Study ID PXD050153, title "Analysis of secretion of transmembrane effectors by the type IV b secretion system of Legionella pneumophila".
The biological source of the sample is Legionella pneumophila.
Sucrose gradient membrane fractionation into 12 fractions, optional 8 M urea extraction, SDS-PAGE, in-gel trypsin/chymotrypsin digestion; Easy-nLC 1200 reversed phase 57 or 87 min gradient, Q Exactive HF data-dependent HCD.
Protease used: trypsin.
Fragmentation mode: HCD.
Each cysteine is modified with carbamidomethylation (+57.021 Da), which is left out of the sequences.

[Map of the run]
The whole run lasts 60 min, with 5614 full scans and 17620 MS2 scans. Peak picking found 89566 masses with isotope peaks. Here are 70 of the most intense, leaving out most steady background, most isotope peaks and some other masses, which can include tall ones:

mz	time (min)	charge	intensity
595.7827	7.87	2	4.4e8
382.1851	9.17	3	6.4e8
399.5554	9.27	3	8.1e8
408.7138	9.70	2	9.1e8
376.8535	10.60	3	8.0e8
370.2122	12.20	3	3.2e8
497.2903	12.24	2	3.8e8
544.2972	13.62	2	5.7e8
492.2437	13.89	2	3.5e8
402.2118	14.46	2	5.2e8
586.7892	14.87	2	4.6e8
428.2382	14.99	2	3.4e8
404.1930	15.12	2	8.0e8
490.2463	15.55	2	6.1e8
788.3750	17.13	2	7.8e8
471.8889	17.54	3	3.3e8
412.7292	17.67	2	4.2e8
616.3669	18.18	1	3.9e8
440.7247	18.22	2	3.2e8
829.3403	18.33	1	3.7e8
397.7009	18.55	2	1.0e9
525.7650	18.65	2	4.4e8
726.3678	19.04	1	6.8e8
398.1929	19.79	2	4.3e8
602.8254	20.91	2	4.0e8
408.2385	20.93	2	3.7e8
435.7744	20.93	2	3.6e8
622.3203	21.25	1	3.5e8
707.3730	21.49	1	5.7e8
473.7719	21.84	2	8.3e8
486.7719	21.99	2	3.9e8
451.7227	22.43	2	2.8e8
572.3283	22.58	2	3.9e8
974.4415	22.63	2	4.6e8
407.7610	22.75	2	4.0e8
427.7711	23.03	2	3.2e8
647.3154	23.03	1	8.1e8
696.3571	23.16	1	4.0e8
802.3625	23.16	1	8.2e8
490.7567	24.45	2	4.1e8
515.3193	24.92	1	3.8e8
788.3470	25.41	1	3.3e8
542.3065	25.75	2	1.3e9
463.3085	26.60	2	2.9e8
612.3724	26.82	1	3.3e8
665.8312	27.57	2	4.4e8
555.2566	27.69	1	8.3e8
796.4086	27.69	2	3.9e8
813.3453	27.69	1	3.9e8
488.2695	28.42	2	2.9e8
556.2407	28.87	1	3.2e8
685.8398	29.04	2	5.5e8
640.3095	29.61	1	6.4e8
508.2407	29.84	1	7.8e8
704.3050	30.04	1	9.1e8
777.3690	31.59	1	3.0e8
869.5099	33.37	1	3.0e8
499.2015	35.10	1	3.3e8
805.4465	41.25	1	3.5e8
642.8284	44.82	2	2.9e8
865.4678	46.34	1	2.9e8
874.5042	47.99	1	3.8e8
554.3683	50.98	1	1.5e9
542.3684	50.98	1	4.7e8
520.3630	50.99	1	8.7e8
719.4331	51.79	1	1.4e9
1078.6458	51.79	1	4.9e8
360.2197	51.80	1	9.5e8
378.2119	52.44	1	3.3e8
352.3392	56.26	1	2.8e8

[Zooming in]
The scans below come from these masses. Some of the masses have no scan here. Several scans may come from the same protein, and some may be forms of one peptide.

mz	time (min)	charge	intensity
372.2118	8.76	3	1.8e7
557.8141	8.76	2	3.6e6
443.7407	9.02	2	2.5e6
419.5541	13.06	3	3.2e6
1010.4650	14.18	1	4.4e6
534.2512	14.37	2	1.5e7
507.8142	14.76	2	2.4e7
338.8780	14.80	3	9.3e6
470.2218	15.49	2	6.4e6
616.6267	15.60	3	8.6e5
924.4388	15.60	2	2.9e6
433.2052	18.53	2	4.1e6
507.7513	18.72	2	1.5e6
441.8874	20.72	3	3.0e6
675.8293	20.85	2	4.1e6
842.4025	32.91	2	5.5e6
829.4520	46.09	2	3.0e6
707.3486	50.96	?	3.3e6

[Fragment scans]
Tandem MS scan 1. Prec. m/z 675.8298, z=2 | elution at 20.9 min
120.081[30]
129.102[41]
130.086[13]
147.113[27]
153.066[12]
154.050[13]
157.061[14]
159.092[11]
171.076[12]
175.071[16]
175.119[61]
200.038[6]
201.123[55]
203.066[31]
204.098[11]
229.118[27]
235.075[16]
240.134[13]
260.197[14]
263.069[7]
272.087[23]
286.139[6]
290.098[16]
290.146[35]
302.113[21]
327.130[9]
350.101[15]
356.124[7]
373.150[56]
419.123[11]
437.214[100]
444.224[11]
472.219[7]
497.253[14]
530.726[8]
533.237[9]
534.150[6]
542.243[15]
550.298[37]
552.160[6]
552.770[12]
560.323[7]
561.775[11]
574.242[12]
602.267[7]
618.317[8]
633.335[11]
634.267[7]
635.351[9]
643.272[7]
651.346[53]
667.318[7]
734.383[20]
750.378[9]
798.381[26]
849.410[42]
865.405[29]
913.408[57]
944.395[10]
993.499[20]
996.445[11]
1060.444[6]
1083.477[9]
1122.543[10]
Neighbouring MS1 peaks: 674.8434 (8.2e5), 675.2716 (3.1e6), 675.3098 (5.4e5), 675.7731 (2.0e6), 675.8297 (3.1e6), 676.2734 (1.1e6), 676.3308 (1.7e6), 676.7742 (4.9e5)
Putative peptide: DLEKDDNNFLK - 0.99
Source protein: Putative lipoprotein (plpA, Q8RNQ4)
Fragment matches:
immonium F	120.08
y1-H2O	129.10
y1-NH3	130.09
y1	147.11
a2	201.12
b2	229.12
y2	260.20
y8²⁺	497.25
y9-H2O²⁺	552.77
y9²⁺	561.78
y10²⁺	618.32
y5	635.35
precursor-NH3²⁺	667.32
y6	750.38
y7	865.41
b8	944.40
y8	993.50
y9	1122.54
Probably co-isolated: SDSM[Oxidation]DM[Oxidation]TIFDR/2 at m/z 675.27, with y1 175.12, b2 203.07, b3 290.10, y2 290.15, y3 437.21, y4 550.30, b5 552.16, y5 651.35, y6 798.38, y7 913.41, y8 1060.44

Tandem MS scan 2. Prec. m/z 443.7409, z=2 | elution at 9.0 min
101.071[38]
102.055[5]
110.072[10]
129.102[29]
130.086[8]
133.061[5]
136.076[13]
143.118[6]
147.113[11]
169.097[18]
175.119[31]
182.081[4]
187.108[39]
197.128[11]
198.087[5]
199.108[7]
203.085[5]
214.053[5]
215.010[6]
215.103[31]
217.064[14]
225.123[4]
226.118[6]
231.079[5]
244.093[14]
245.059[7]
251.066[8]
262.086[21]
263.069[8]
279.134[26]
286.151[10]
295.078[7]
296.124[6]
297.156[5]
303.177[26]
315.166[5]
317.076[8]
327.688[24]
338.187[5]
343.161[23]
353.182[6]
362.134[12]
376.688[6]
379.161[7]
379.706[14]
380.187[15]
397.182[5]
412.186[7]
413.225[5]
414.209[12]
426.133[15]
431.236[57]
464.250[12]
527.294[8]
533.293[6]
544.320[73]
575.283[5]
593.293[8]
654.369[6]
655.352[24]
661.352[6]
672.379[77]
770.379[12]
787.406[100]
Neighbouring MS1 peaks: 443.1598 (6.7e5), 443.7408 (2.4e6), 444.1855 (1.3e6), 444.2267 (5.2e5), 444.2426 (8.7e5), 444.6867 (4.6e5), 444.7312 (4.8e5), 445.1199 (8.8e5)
Putative peptide: VDQLQQR - 0.99
Source protein: Putative lipoprotein (plpA, Q8RNQ4)
Fragment matches:
immonium Q	101.07
y1	175.12
a2	187.11
b2	215.10
int DQ	244.09
y2-NH3	286.15
y2	303.18
a3	315.17
b3	343.16
y3-H2O	413.23
y3-NH3	414.21
y3	431.24
y4-NH3	527.29
y4	544.32
y5-NH3	655.35
y5	672.38
y6-NH3	770.38
y6	787.41

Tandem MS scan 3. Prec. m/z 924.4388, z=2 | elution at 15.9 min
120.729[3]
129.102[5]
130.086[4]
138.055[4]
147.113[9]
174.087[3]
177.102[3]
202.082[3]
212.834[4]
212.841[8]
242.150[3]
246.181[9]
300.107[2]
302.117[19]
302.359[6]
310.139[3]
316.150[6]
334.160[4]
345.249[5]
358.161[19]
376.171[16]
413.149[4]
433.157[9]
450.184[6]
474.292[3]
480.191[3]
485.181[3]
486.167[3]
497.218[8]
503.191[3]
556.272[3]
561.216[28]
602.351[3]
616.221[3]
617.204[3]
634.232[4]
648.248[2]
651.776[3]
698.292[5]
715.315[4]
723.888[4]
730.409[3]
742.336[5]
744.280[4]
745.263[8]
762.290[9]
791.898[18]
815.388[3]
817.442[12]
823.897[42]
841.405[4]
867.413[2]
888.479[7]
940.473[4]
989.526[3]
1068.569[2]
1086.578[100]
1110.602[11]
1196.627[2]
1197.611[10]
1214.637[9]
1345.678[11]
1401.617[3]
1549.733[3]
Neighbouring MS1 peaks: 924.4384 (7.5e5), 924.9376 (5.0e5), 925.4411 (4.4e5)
Putative peptide: NSPGM[Oxidation]MQPTASQQEVVK - 0.99
Source protein: TolA colicin import membrane protein (tolA, Q5ZV68)
Fragment matches:
y1-H2O	129.10
y1-NH3	130.09
y1	147.11
a2	174.09
b2	202.08
y2	246.18
int PGM[Oxidation]	302.12
y3	345.25
int PGM[Oxidation]M	433.16
y4	474.29
b5-H2O	485.18
b5-NH3	486.17
b5	503.19
int PGM[Oxidation]MQ	561.22
y5	602.35
b6-H2O	616.22
b6-NH3	617.20
b6	634.23
b7-CH4SO	698.29
y6	730.41
b7-H2O	744.28
b7-NH3	745.26
b7	762.29
y15-CH4SO²⁺	791.90
y15-NH3²⁺	815.39
y7	817.44
y15²⁺	823.90
y16²⁺	867.41
y8	888.48
y9	989.53
y10-H2O	1068.57
y10	1086.58
y11-H2O	1196.63
y11-NH3	1197.61
y11	1214.64
y12	1345.68
y14	1549.73

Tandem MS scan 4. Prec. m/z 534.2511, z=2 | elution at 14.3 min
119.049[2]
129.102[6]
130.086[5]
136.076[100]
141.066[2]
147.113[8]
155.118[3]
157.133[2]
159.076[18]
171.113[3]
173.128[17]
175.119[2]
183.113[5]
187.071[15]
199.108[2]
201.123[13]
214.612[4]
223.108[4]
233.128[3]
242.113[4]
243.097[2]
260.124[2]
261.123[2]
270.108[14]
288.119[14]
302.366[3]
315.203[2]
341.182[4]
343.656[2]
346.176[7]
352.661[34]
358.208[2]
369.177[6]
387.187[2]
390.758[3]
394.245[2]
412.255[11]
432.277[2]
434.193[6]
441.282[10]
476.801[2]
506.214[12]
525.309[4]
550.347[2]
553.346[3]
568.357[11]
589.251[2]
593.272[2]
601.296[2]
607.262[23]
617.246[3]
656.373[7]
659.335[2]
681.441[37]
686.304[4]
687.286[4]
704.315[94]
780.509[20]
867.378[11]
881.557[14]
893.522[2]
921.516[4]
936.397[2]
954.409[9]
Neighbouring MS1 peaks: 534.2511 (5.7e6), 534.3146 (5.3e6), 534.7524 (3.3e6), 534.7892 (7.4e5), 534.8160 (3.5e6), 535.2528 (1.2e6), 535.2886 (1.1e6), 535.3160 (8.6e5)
Putative peptide: LSYPTGNCR - 0.99
Source protein: Putative lipoprotein (plpA, Q8RNQ4)
Fragment matches:
immonium Y	136.08
int TG-H2O	141.07
int TG	159.08
int PT-CO	171.11
a2	173.13
y1	175.12
b2-H2O	183.11
int PT	199.11
b2	201.12
int YP-CO	233.13
int YP	261.12
y6-H2O²⁺	343.66
b3-H2O	346.18
y6²⁺	352.66
y7²⁺	434.19
y4	506.21
y5-H2O	589.25
b6-H2O	601.30
y5	607.26
y6-H2O	686.30
y6-NH3	687.29
y6	704.32
y7	867.38
y8-H2O	936.40
y8	954.41

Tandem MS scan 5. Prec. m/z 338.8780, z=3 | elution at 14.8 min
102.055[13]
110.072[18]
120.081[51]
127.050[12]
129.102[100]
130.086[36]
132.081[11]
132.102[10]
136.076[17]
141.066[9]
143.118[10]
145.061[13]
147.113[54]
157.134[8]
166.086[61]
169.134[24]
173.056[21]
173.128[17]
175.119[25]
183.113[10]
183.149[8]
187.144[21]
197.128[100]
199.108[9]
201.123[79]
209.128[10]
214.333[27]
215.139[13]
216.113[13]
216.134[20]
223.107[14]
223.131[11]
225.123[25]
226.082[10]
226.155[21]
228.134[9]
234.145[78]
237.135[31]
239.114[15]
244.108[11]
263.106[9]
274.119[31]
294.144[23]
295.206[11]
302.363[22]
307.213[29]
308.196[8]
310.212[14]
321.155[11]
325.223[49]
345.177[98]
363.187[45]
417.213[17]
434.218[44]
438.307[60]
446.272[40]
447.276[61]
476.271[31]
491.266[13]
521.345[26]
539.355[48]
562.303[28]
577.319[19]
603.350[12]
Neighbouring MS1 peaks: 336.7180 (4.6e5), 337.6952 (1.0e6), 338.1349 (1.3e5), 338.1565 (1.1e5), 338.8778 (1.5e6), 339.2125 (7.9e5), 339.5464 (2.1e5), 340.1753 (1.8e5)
Putative peptide: KPVLTIESK - 0.99
Source protein: TolA colicin import membrane protein (tolA, Q5ZV68)
Fragment matches:
immonium E	102.06
y1-H2O	129.10
y1-NH3	130.09
y1	147.11
b2-NH3	209.13
y2-H2O	216.13
b2	226.16
y2	234.15
b3-H2O	307.21
b3-NH3	308.20
int PVL	310.21
b3	325.22
y3-H2O	345.18
y3	363.19
b4	438.31
y4	476.27
b5-H2O	521.35
b5	539.36
y5	577.32

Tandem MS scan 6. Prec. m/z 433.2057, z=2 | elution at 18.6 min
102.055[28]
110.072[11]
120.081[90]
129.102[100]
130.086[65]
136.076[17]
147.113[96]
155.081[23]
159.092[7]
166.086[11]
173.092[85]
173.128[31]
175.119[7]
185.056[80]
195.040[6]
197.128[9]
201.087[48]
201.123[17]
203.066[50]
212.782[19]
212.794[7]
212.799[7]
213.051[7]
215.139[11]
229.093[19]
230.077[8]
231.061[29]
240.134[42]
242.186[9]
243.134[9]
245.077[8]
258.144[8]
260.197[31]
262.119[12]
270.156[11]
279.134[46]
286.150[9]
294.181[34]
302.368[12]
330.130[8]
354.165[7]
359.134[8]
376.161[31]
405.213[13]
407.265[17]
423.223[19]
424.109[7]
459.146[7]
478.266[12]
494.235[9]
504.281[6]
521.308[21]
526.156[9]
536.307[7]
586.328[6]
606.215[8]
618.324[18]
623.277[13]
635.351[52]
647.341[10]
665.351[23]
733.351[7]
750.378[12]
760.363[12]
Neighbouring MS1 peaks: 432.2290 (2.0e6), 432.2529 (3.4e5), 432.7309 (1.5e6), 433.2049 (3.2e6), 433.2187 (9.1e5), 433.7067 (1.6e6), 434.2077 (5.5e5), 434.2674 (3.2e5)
Relative to scan 1, the neutral mass is about 485.25 Da lighter. Recurring here: that scan's y1, y2, y5 and y6. Shifted by that mass: that scan's b8 to 459.15 (b4 here).
Putative peptide: DDNNFLK - 0.99
Source protein: Putative lipoprotein (plpA, Q8RNQ4)
Fragment matches:
immonium F	120.08
y1-H2O	129.10
y1-NH3	130.09
y1	147.11
a2	203.07
b2-H2O	213.05
b2	231.06
y2-H2O	242.19
y2	260.20
int NNF	376.16
y3	407.27
b4	459.15
y4-NH3	504.28
y4	521.31
b5	606.22
y5-NH3	618.32
y5	635.35
y6-NH3	733.35
y6	750.38

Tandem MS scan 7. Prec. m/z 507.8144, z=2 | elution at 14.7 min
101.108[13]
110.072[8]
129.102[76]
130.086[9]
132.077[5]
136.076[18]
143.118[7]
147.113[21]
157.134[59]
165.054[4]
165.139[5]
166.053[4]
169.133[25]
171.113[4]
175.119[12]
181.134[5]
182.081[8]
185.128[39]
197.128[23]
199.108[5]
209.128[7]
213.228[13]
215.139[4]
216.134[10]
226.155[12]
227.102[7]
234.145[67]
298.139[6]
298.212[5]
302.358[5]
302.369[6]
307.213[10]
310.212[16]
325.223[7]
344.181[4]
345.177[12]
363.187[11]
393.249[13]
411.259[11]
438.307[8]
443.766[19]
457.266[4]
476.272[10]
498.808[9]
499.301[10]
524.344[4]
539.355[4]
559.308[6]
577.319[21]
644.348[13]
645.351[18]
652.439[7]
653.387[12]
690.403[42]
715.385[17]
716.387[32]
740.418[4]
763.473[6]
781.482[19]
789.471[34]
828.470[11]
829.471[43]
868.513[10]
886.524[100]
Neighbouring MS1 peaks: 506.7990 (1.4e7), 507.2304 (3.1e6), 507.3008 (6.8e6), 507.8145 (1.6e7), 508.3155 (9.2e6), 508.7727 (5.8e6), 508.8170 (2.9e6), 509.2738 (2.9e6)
The same neutral mass as scan 5, at another charge and at about the same time. The peaks in common include that scan's b3, b4, b5, y1, y2, y3, y4 and y5.
Putative peptide: KPVLTIESK - 0.99
Source protein: TolA colicin import membrane protein (tolA, Q5ZV68)
Fragment matches:
a1	101.11
y1-H2O	129.10
y1-NH3	130.09
y1	147.11
int PV-CO	169.13
int PV	197.13
b2-NH3	209.13
int LT	215.14
y2-H2O	216.13
b2	226.16
y2	234.15
b3-H2O	307.21
int PVL	310.21
b3	325.22
int TIE	344.18
y3-H2O	345.18
y3	363.19
int PVLT	411.26
b4	438.31
y8²⁺	443.77
int LTIE	457.27
y4	476.27
precursor-H2O²⁺	498.81
precursor-NH3²⁺	499.30
int PVLTI	524.34
b5	539.36
y5-H2O	559.31
y5	577.32
b6	652.44
int PVLTIE	653.39
y6	690.40
b7-H2O	763.47
b7	781.48
y7	789.47
b8	868.51
y8	886.52

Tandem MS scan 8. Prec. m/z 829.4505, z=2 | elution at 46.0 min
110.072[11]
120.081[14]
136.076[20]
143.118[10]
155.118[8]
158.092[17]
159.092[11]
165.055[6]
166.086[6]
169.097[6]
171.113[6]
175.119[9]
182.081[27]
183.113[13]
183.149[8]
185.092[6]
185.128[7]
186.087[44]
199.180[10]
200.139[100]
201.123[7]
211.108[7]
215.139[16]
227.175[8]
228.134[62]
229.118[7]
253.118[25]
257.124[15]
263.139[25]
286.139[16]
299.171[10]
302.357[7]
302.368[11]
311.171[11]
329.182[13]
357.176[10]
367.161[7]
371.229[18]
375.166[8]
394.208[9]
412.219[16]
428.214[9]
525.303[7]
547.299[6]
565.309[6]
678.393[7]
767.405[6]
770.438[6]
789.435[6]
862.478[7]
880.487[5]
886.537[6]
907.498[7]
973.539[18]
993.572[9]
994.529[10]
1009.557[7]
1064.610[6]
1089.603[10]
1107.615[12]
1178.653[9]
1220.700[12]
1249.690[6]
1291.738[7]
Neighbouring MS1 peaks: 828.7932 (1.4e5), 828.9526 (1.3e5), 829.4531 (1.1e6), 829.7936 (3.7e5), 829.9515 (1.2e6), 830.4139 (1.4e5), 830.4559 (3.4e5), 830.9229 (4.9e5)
Putative peptide: NLTTINIHSIIANAY - 0.99
Source protein: Putative lipoprotein (plpA, Q8RNQ4)
Fragment matches:
immonium H	110.07
immonium Y	136.08
int AN-CO	158.09
y1	182.08
int SI-H2O	183.11
int IA	185.13
int AN	186.09
int II-CO	199.18
a2	200.14
int SI	201.12
b2-NH3	211.11
int LT	215.14
int II	227.18
b2	228.13
y2	253.12
int ANA	257.12
int IAN	299.17
b3-H2O	311.17
b3	329.18
y3	367.16
b4-H2O	412.22
b5-H2O	525.30
b7	770.44
b8	907.50
b9	994.53
b10-H2O	1089.60
b10	1107.62
b11	1220.70
b12	1291.74

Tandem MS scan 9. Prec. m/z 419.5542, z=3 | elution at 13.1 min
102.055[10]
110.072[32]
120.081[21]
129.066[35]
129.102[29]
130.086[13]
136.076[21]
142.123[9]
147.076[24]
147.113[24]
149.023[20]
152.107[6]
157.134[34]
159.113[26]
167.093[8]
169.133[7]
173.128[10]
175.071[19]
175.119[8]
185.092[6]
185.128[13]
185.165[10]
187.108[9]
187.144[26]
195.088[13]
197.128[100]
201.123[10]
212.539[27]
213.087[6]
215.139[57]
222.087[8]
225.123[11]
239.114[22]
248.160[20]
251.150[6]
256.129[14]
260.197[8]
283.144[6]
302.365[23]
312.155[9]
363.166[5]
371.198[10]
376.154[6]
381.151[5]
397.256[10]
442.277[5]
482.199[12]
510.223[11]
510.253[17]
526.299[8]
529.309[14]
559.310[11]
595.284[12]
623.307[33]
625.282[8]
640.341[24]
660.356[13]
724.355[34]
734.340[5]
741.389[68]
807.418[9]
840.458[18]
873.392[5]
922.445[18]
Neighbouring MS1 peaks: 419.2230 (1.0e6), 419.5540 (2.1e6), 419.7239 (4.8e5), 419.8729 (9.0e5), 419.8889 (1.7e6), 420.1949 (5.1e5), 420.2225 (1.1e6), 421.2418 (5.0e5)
Putative peptide: EISSVTNEHIK - 0.99
Source protein: Transmembrane protein (JBJ86_13805, A0AAN5PK01)
Fragment matches:
a1	102.06
immonium H	110.07
y1-H2O	129.10
y1-NH3	130.09
y1	147.11
a2	215.14
b2-H2O	225.12
y2	260.20
b3-H2O	312.16
y6²⁺	371.20
int NEH	381.15
y3	397.26
int TNEH	482.20
y4	526.30
y5	640.34
y6	741.39
y7	840.46

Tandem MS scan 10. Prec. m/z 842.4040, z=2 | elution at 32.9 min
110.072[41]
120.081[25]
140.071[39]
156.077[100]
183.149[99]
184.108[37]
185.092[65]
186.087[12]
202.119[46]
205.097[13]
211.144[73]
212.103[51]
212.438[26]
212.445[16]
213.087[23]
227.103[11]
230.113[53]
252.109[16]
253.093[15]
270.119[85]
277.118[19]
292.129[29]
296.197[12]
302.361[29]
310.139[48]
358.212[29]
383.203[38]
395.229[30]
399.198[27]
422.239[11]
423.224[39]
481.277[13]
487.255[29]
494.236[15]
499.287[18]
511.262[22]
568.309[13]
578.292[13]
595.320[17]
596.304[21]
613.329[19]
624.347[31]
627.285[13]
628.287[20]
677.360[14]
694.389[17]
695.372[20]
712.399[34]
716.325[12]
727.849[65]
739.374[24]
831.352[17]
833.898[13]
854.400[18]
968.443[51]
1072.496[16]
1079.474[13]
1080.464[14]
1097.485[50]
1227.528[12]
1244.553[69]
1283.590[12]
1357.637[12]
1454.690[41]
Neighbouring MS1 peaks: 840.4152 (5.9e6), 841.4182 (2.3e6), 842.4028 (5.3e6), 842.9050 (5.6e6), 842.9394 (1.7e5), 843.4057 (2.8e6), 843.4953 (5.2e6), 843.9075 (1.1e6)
Putative peptide: QTPLFENDDLQINH - 0.99
Source protein: Putative lipoprotein (plpA, Q8RNQ4)
Fragment matches:
immonium H	110.07
immonium F	120.08
y1	156.08
int PL-CO	183.15
a2	202.12
int PL	211.14
b2-H2O	212.10
b2-NH3	213.09
b2	230.11
y2-H2O	252.11
y2-NH3	253.09
y2	270.12
int FE	277.12
b3-NH3	310.14
int PLF	358.21
y3	383.20
b4-H2O	422.24
b4-NH3	423.22
int PLFE	487.26
y4-NH3	494.24
y4	511.26
y5	624.35
int PLFEND	716.33
y12²⁺	727.85
y6	739.37
y7	854.40
y8	968.44
y9-H2O	1079.47
y9-NH3	1080.46
y9	1097.49
y10-NH3	1227.53
y10	1244.55
b11-H2O	1283.59
y11	1357.64
y12	1454.69

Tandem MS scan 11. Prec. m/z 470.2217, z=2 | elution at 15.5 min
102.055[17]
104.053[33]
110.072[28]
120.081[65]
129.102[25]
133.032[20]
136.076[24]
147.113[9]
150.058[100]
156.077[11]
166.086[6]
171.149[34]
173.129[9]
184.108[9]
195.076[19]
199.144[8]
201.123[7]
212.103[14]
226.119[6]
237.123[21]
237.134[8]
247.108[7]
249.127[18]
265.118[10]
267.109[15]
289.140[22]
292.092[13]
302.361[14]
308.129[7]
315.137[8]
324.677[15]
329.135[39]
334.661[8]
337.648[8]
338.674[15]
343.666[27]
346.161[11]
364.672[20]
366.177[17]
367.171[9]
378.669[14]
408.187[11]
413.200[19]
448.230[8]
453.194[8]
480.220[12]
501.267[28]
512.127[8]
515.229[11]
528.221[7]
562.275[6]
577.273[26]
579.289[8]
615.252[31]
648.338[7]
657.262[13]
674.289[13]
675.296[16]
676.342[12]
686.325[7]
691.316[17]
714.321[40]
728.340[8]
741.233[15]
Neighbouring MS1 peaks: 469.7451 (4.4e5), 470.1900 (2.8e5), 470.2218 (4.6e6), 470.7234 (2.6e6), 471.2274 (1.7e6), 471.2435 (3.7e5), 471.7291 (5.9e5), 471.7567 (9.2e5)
Putative peptide: NPNVHEVM - 0.98
Source protein: Putative lipoprotein (plpA, Q8RNQ4)
Fragment matches:
immonium E	102.06
immonium M	104.05
immonium H	110.07
y1	150.06
a2	184.11
b2-NH3	195.08
b2	212.10
y2	249.13
b6-NH3²⁺	337.65
b6²⁺	346.16
y6²⁺	364.67
int VHE	366.18
b4-NH3	408.19
y7²⁺	413.20
int PNVH	448.23
int NVHE	480.22
y4	515.23
b5	562.28
int PNVHE	577.27
b6-NH3	674.29
int PNVHEV	676.34
b6	691.32
y6	728.34

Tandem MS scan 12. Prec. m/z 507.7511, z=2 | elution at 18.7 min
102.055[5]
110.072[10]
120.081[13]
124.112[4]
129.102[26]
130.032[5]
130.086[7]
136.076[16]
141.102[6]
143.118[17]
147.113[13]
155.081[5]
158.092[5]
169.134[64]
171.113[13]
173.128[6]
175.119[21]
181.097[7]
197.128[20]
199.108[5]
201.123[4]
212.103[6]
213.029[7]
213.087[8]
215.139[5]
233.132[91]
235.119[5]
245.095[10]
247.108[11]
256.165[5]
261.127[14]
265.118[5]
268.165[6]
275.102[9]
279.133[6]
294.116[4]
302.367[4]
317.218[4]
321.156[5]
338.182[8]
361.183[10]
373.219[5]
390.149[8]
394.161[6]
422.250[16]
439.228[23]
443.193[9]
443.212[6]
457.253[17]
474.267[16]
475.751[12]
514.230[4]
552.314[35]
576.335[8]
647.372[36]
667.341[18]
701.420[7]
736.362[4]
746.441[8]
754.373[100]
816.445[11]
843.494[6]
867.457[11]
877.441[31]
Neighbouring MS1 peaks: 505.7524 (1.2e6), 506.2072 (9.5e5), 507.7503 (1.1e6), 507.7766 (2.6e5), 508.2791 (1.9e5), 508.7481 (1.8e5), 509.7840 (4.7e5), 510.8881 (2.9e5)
Putative peptide: M[Oxidation]ISDLTYR - 0.99
Source protein: TolA colicin import membrane protein (tolA, Q5ZV68)
Fragment matches:
immonium Y	136.08
y1-NH3	158.09
y1	175.12
b2-CH4SO	197.13
a2	233.13
b2	261.13
y2-NH3	321.16
y2	338.18
y3	439.23
precursor-CH4SO²⁺	475.75
y4	552.31
y5	667.34
y6-H2O	736.36
y6	754.37
y7	867.46

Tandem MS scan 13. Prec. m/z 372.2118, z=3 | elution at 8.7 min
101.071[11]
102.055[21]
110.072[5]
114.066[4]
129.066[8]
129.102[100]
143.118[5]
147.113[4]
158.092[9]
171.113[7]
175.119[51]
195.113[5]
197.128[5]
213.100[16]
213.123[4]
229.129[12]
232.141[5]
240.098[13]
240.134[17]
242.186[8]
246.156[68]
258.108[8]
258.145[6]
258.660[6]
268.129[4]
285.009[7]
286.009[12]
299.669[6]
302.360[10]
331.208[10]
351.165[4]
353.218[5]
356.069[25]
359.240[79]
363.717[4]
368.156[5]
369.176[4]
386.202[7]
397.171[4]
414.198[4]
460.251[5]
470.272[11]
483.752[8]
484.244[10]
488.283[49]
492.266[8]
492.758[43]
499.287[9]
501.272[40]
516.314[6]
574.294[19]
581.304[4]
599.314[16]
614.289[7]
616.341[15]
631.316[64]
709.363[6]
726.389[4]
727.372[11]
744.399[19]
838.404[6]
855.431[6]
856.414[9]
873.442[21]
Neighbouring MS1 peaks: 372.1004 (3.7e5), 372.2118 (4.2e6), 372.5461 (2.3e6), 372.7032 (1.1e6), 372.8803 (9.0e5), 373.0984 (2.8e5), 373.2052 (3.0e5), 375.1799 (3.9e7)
Putative peptide: IKEQQEIAR - 0.99
Source protein: TolA colicin import membrane protein (tolA, Q5ZV68)
Fragment matches:
immonium Q	101.07
immonium E	102.06
y1-NH3	158.09
y1	175.12
y2-NH3	229.13
int EQ-H2O	240.10
int KE-H2O	240.13
b2	242.19
y2	246.16
int EQ	258.11
int KE	258.15
y5-H2O²⁺	299.67
b3-H2O	353.22
y3	359.24
int KEQ	386.20
y4-H2O	470.27
y4	488.28
y8-H2O²⁺	492.27
y8-NH3²⁺	492.76
b4	499.29
y8²⁺	501.27
y5-NH3	599.31
y5	616.34
y6-H2O	726.39
y6-NH3	727.37
y6	744.40
y7-H2O	855.43
y7-NH3	856.41
y7	873.44

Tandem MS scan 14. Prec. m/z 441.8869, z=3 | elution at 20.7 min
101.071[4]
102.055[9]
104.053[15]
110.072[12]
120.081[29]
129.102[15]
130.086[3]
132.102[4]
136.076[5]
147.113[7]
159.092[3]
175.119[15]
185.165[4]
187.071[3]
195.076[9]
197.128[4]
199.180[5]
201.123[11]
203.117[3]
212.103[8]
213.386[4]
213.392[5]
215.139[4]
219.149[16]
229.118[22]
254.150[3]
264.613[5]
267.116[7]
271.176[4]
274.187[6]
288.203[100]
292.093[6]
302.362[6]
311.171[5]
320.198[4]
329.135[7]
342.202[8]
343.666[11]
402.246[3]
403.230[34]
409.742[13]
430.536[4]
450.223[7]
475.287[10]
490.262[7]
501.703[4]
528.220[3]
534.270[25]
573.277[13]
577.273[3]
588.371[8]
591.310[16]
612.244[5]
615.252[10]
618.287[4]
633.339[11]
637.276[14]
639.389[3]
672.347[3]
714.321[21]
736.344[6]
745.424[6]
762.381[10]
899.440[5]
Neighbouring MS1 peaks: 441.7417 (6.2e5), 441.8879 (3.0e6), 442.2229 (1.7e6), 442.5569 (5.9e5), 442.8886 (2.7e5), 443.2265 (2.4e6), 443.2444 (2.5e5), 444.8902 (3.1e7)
Relative to scan 11, this peptide measures about 384.21 Da heavier. Shared peaks include scan 11's b2. Shifted by that mass: that scan's y1 to 534.27 (y4 here), y2 to 633.34 (y5 here), y4 to 899.44 (y7 here).
Putative peptide: NPNVHEVMDIR - 0.99
Source protein: Putative lipoprotein (plpA, Q8RNQ4)
Fragment matches:
immonium E	102.06
immonium M	104.05
immonium H	110.07
y1	175.12
b2-NH3	195.08
b2	212.10
y2-NH3	271.18
y2	288.20
int PNV	311.17
y3	403.23
y7²⁺	450.22
y4	534.27
int PNVHE	577.27
y5	633.34
y6	762.38
y7	899.44

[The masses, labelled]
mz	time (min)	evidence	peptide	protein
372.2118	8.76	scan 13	IKEQQEIAR	tolA
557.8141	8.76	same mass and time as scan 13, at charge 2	IKEQQEIAR	tolA
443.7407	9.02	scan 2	VDQLQQR	plpA
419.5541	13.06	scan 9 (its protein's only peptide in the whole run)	EISSVTNEHIK	Transmembrane protein (A0AAN5PK01) (rests on one peptide)
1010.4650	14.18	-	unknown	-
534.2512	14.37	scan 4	LSYPTGNCR	plpA
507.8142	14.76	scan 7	KPVLTIESK	tolA
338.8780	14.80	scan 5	KPVLTIESK	tolA
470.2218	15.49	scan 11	NPNVHEVM	plpA
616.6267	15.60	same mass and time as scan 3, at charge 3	NSPGM[Oxidation]MQPTASQQEVVK	tolA
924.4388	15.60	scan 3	NSPGM[Oxidation]MQPTASQQEVVK	tolA
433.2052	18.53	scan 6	DDNNFLK	plpA
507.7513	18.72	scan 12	M[Oxidation]ISDLTYR	tolA
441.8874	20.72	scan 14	NPNVHEVMDIR	plpA
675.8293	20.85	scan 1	DLEKDDNNFLK	plpA
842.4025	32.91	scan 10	QTPLFENDDLQINH	plpA
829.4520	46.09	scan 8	NLTTINIHSIIANAY	plpA
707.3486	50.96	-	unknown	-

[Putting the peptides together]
- Scans 1, 2, 4, 6, 8, 10, 11 and 14: 8 peptides of Putative lipoprotein (plpA, Q8RNQ4). These scans cover residues 38-46, 53-63, 68-78, 109-123, 130-136 and 142-155 of its 155 residues.
- Scans 3, 5, 7, 12 and 13: 4 peptides of TolA colicin import membrane protein (tolA, Q5ZV68). These scans cover residues 1-8, 33-58 and 104-112 of its 332 residues.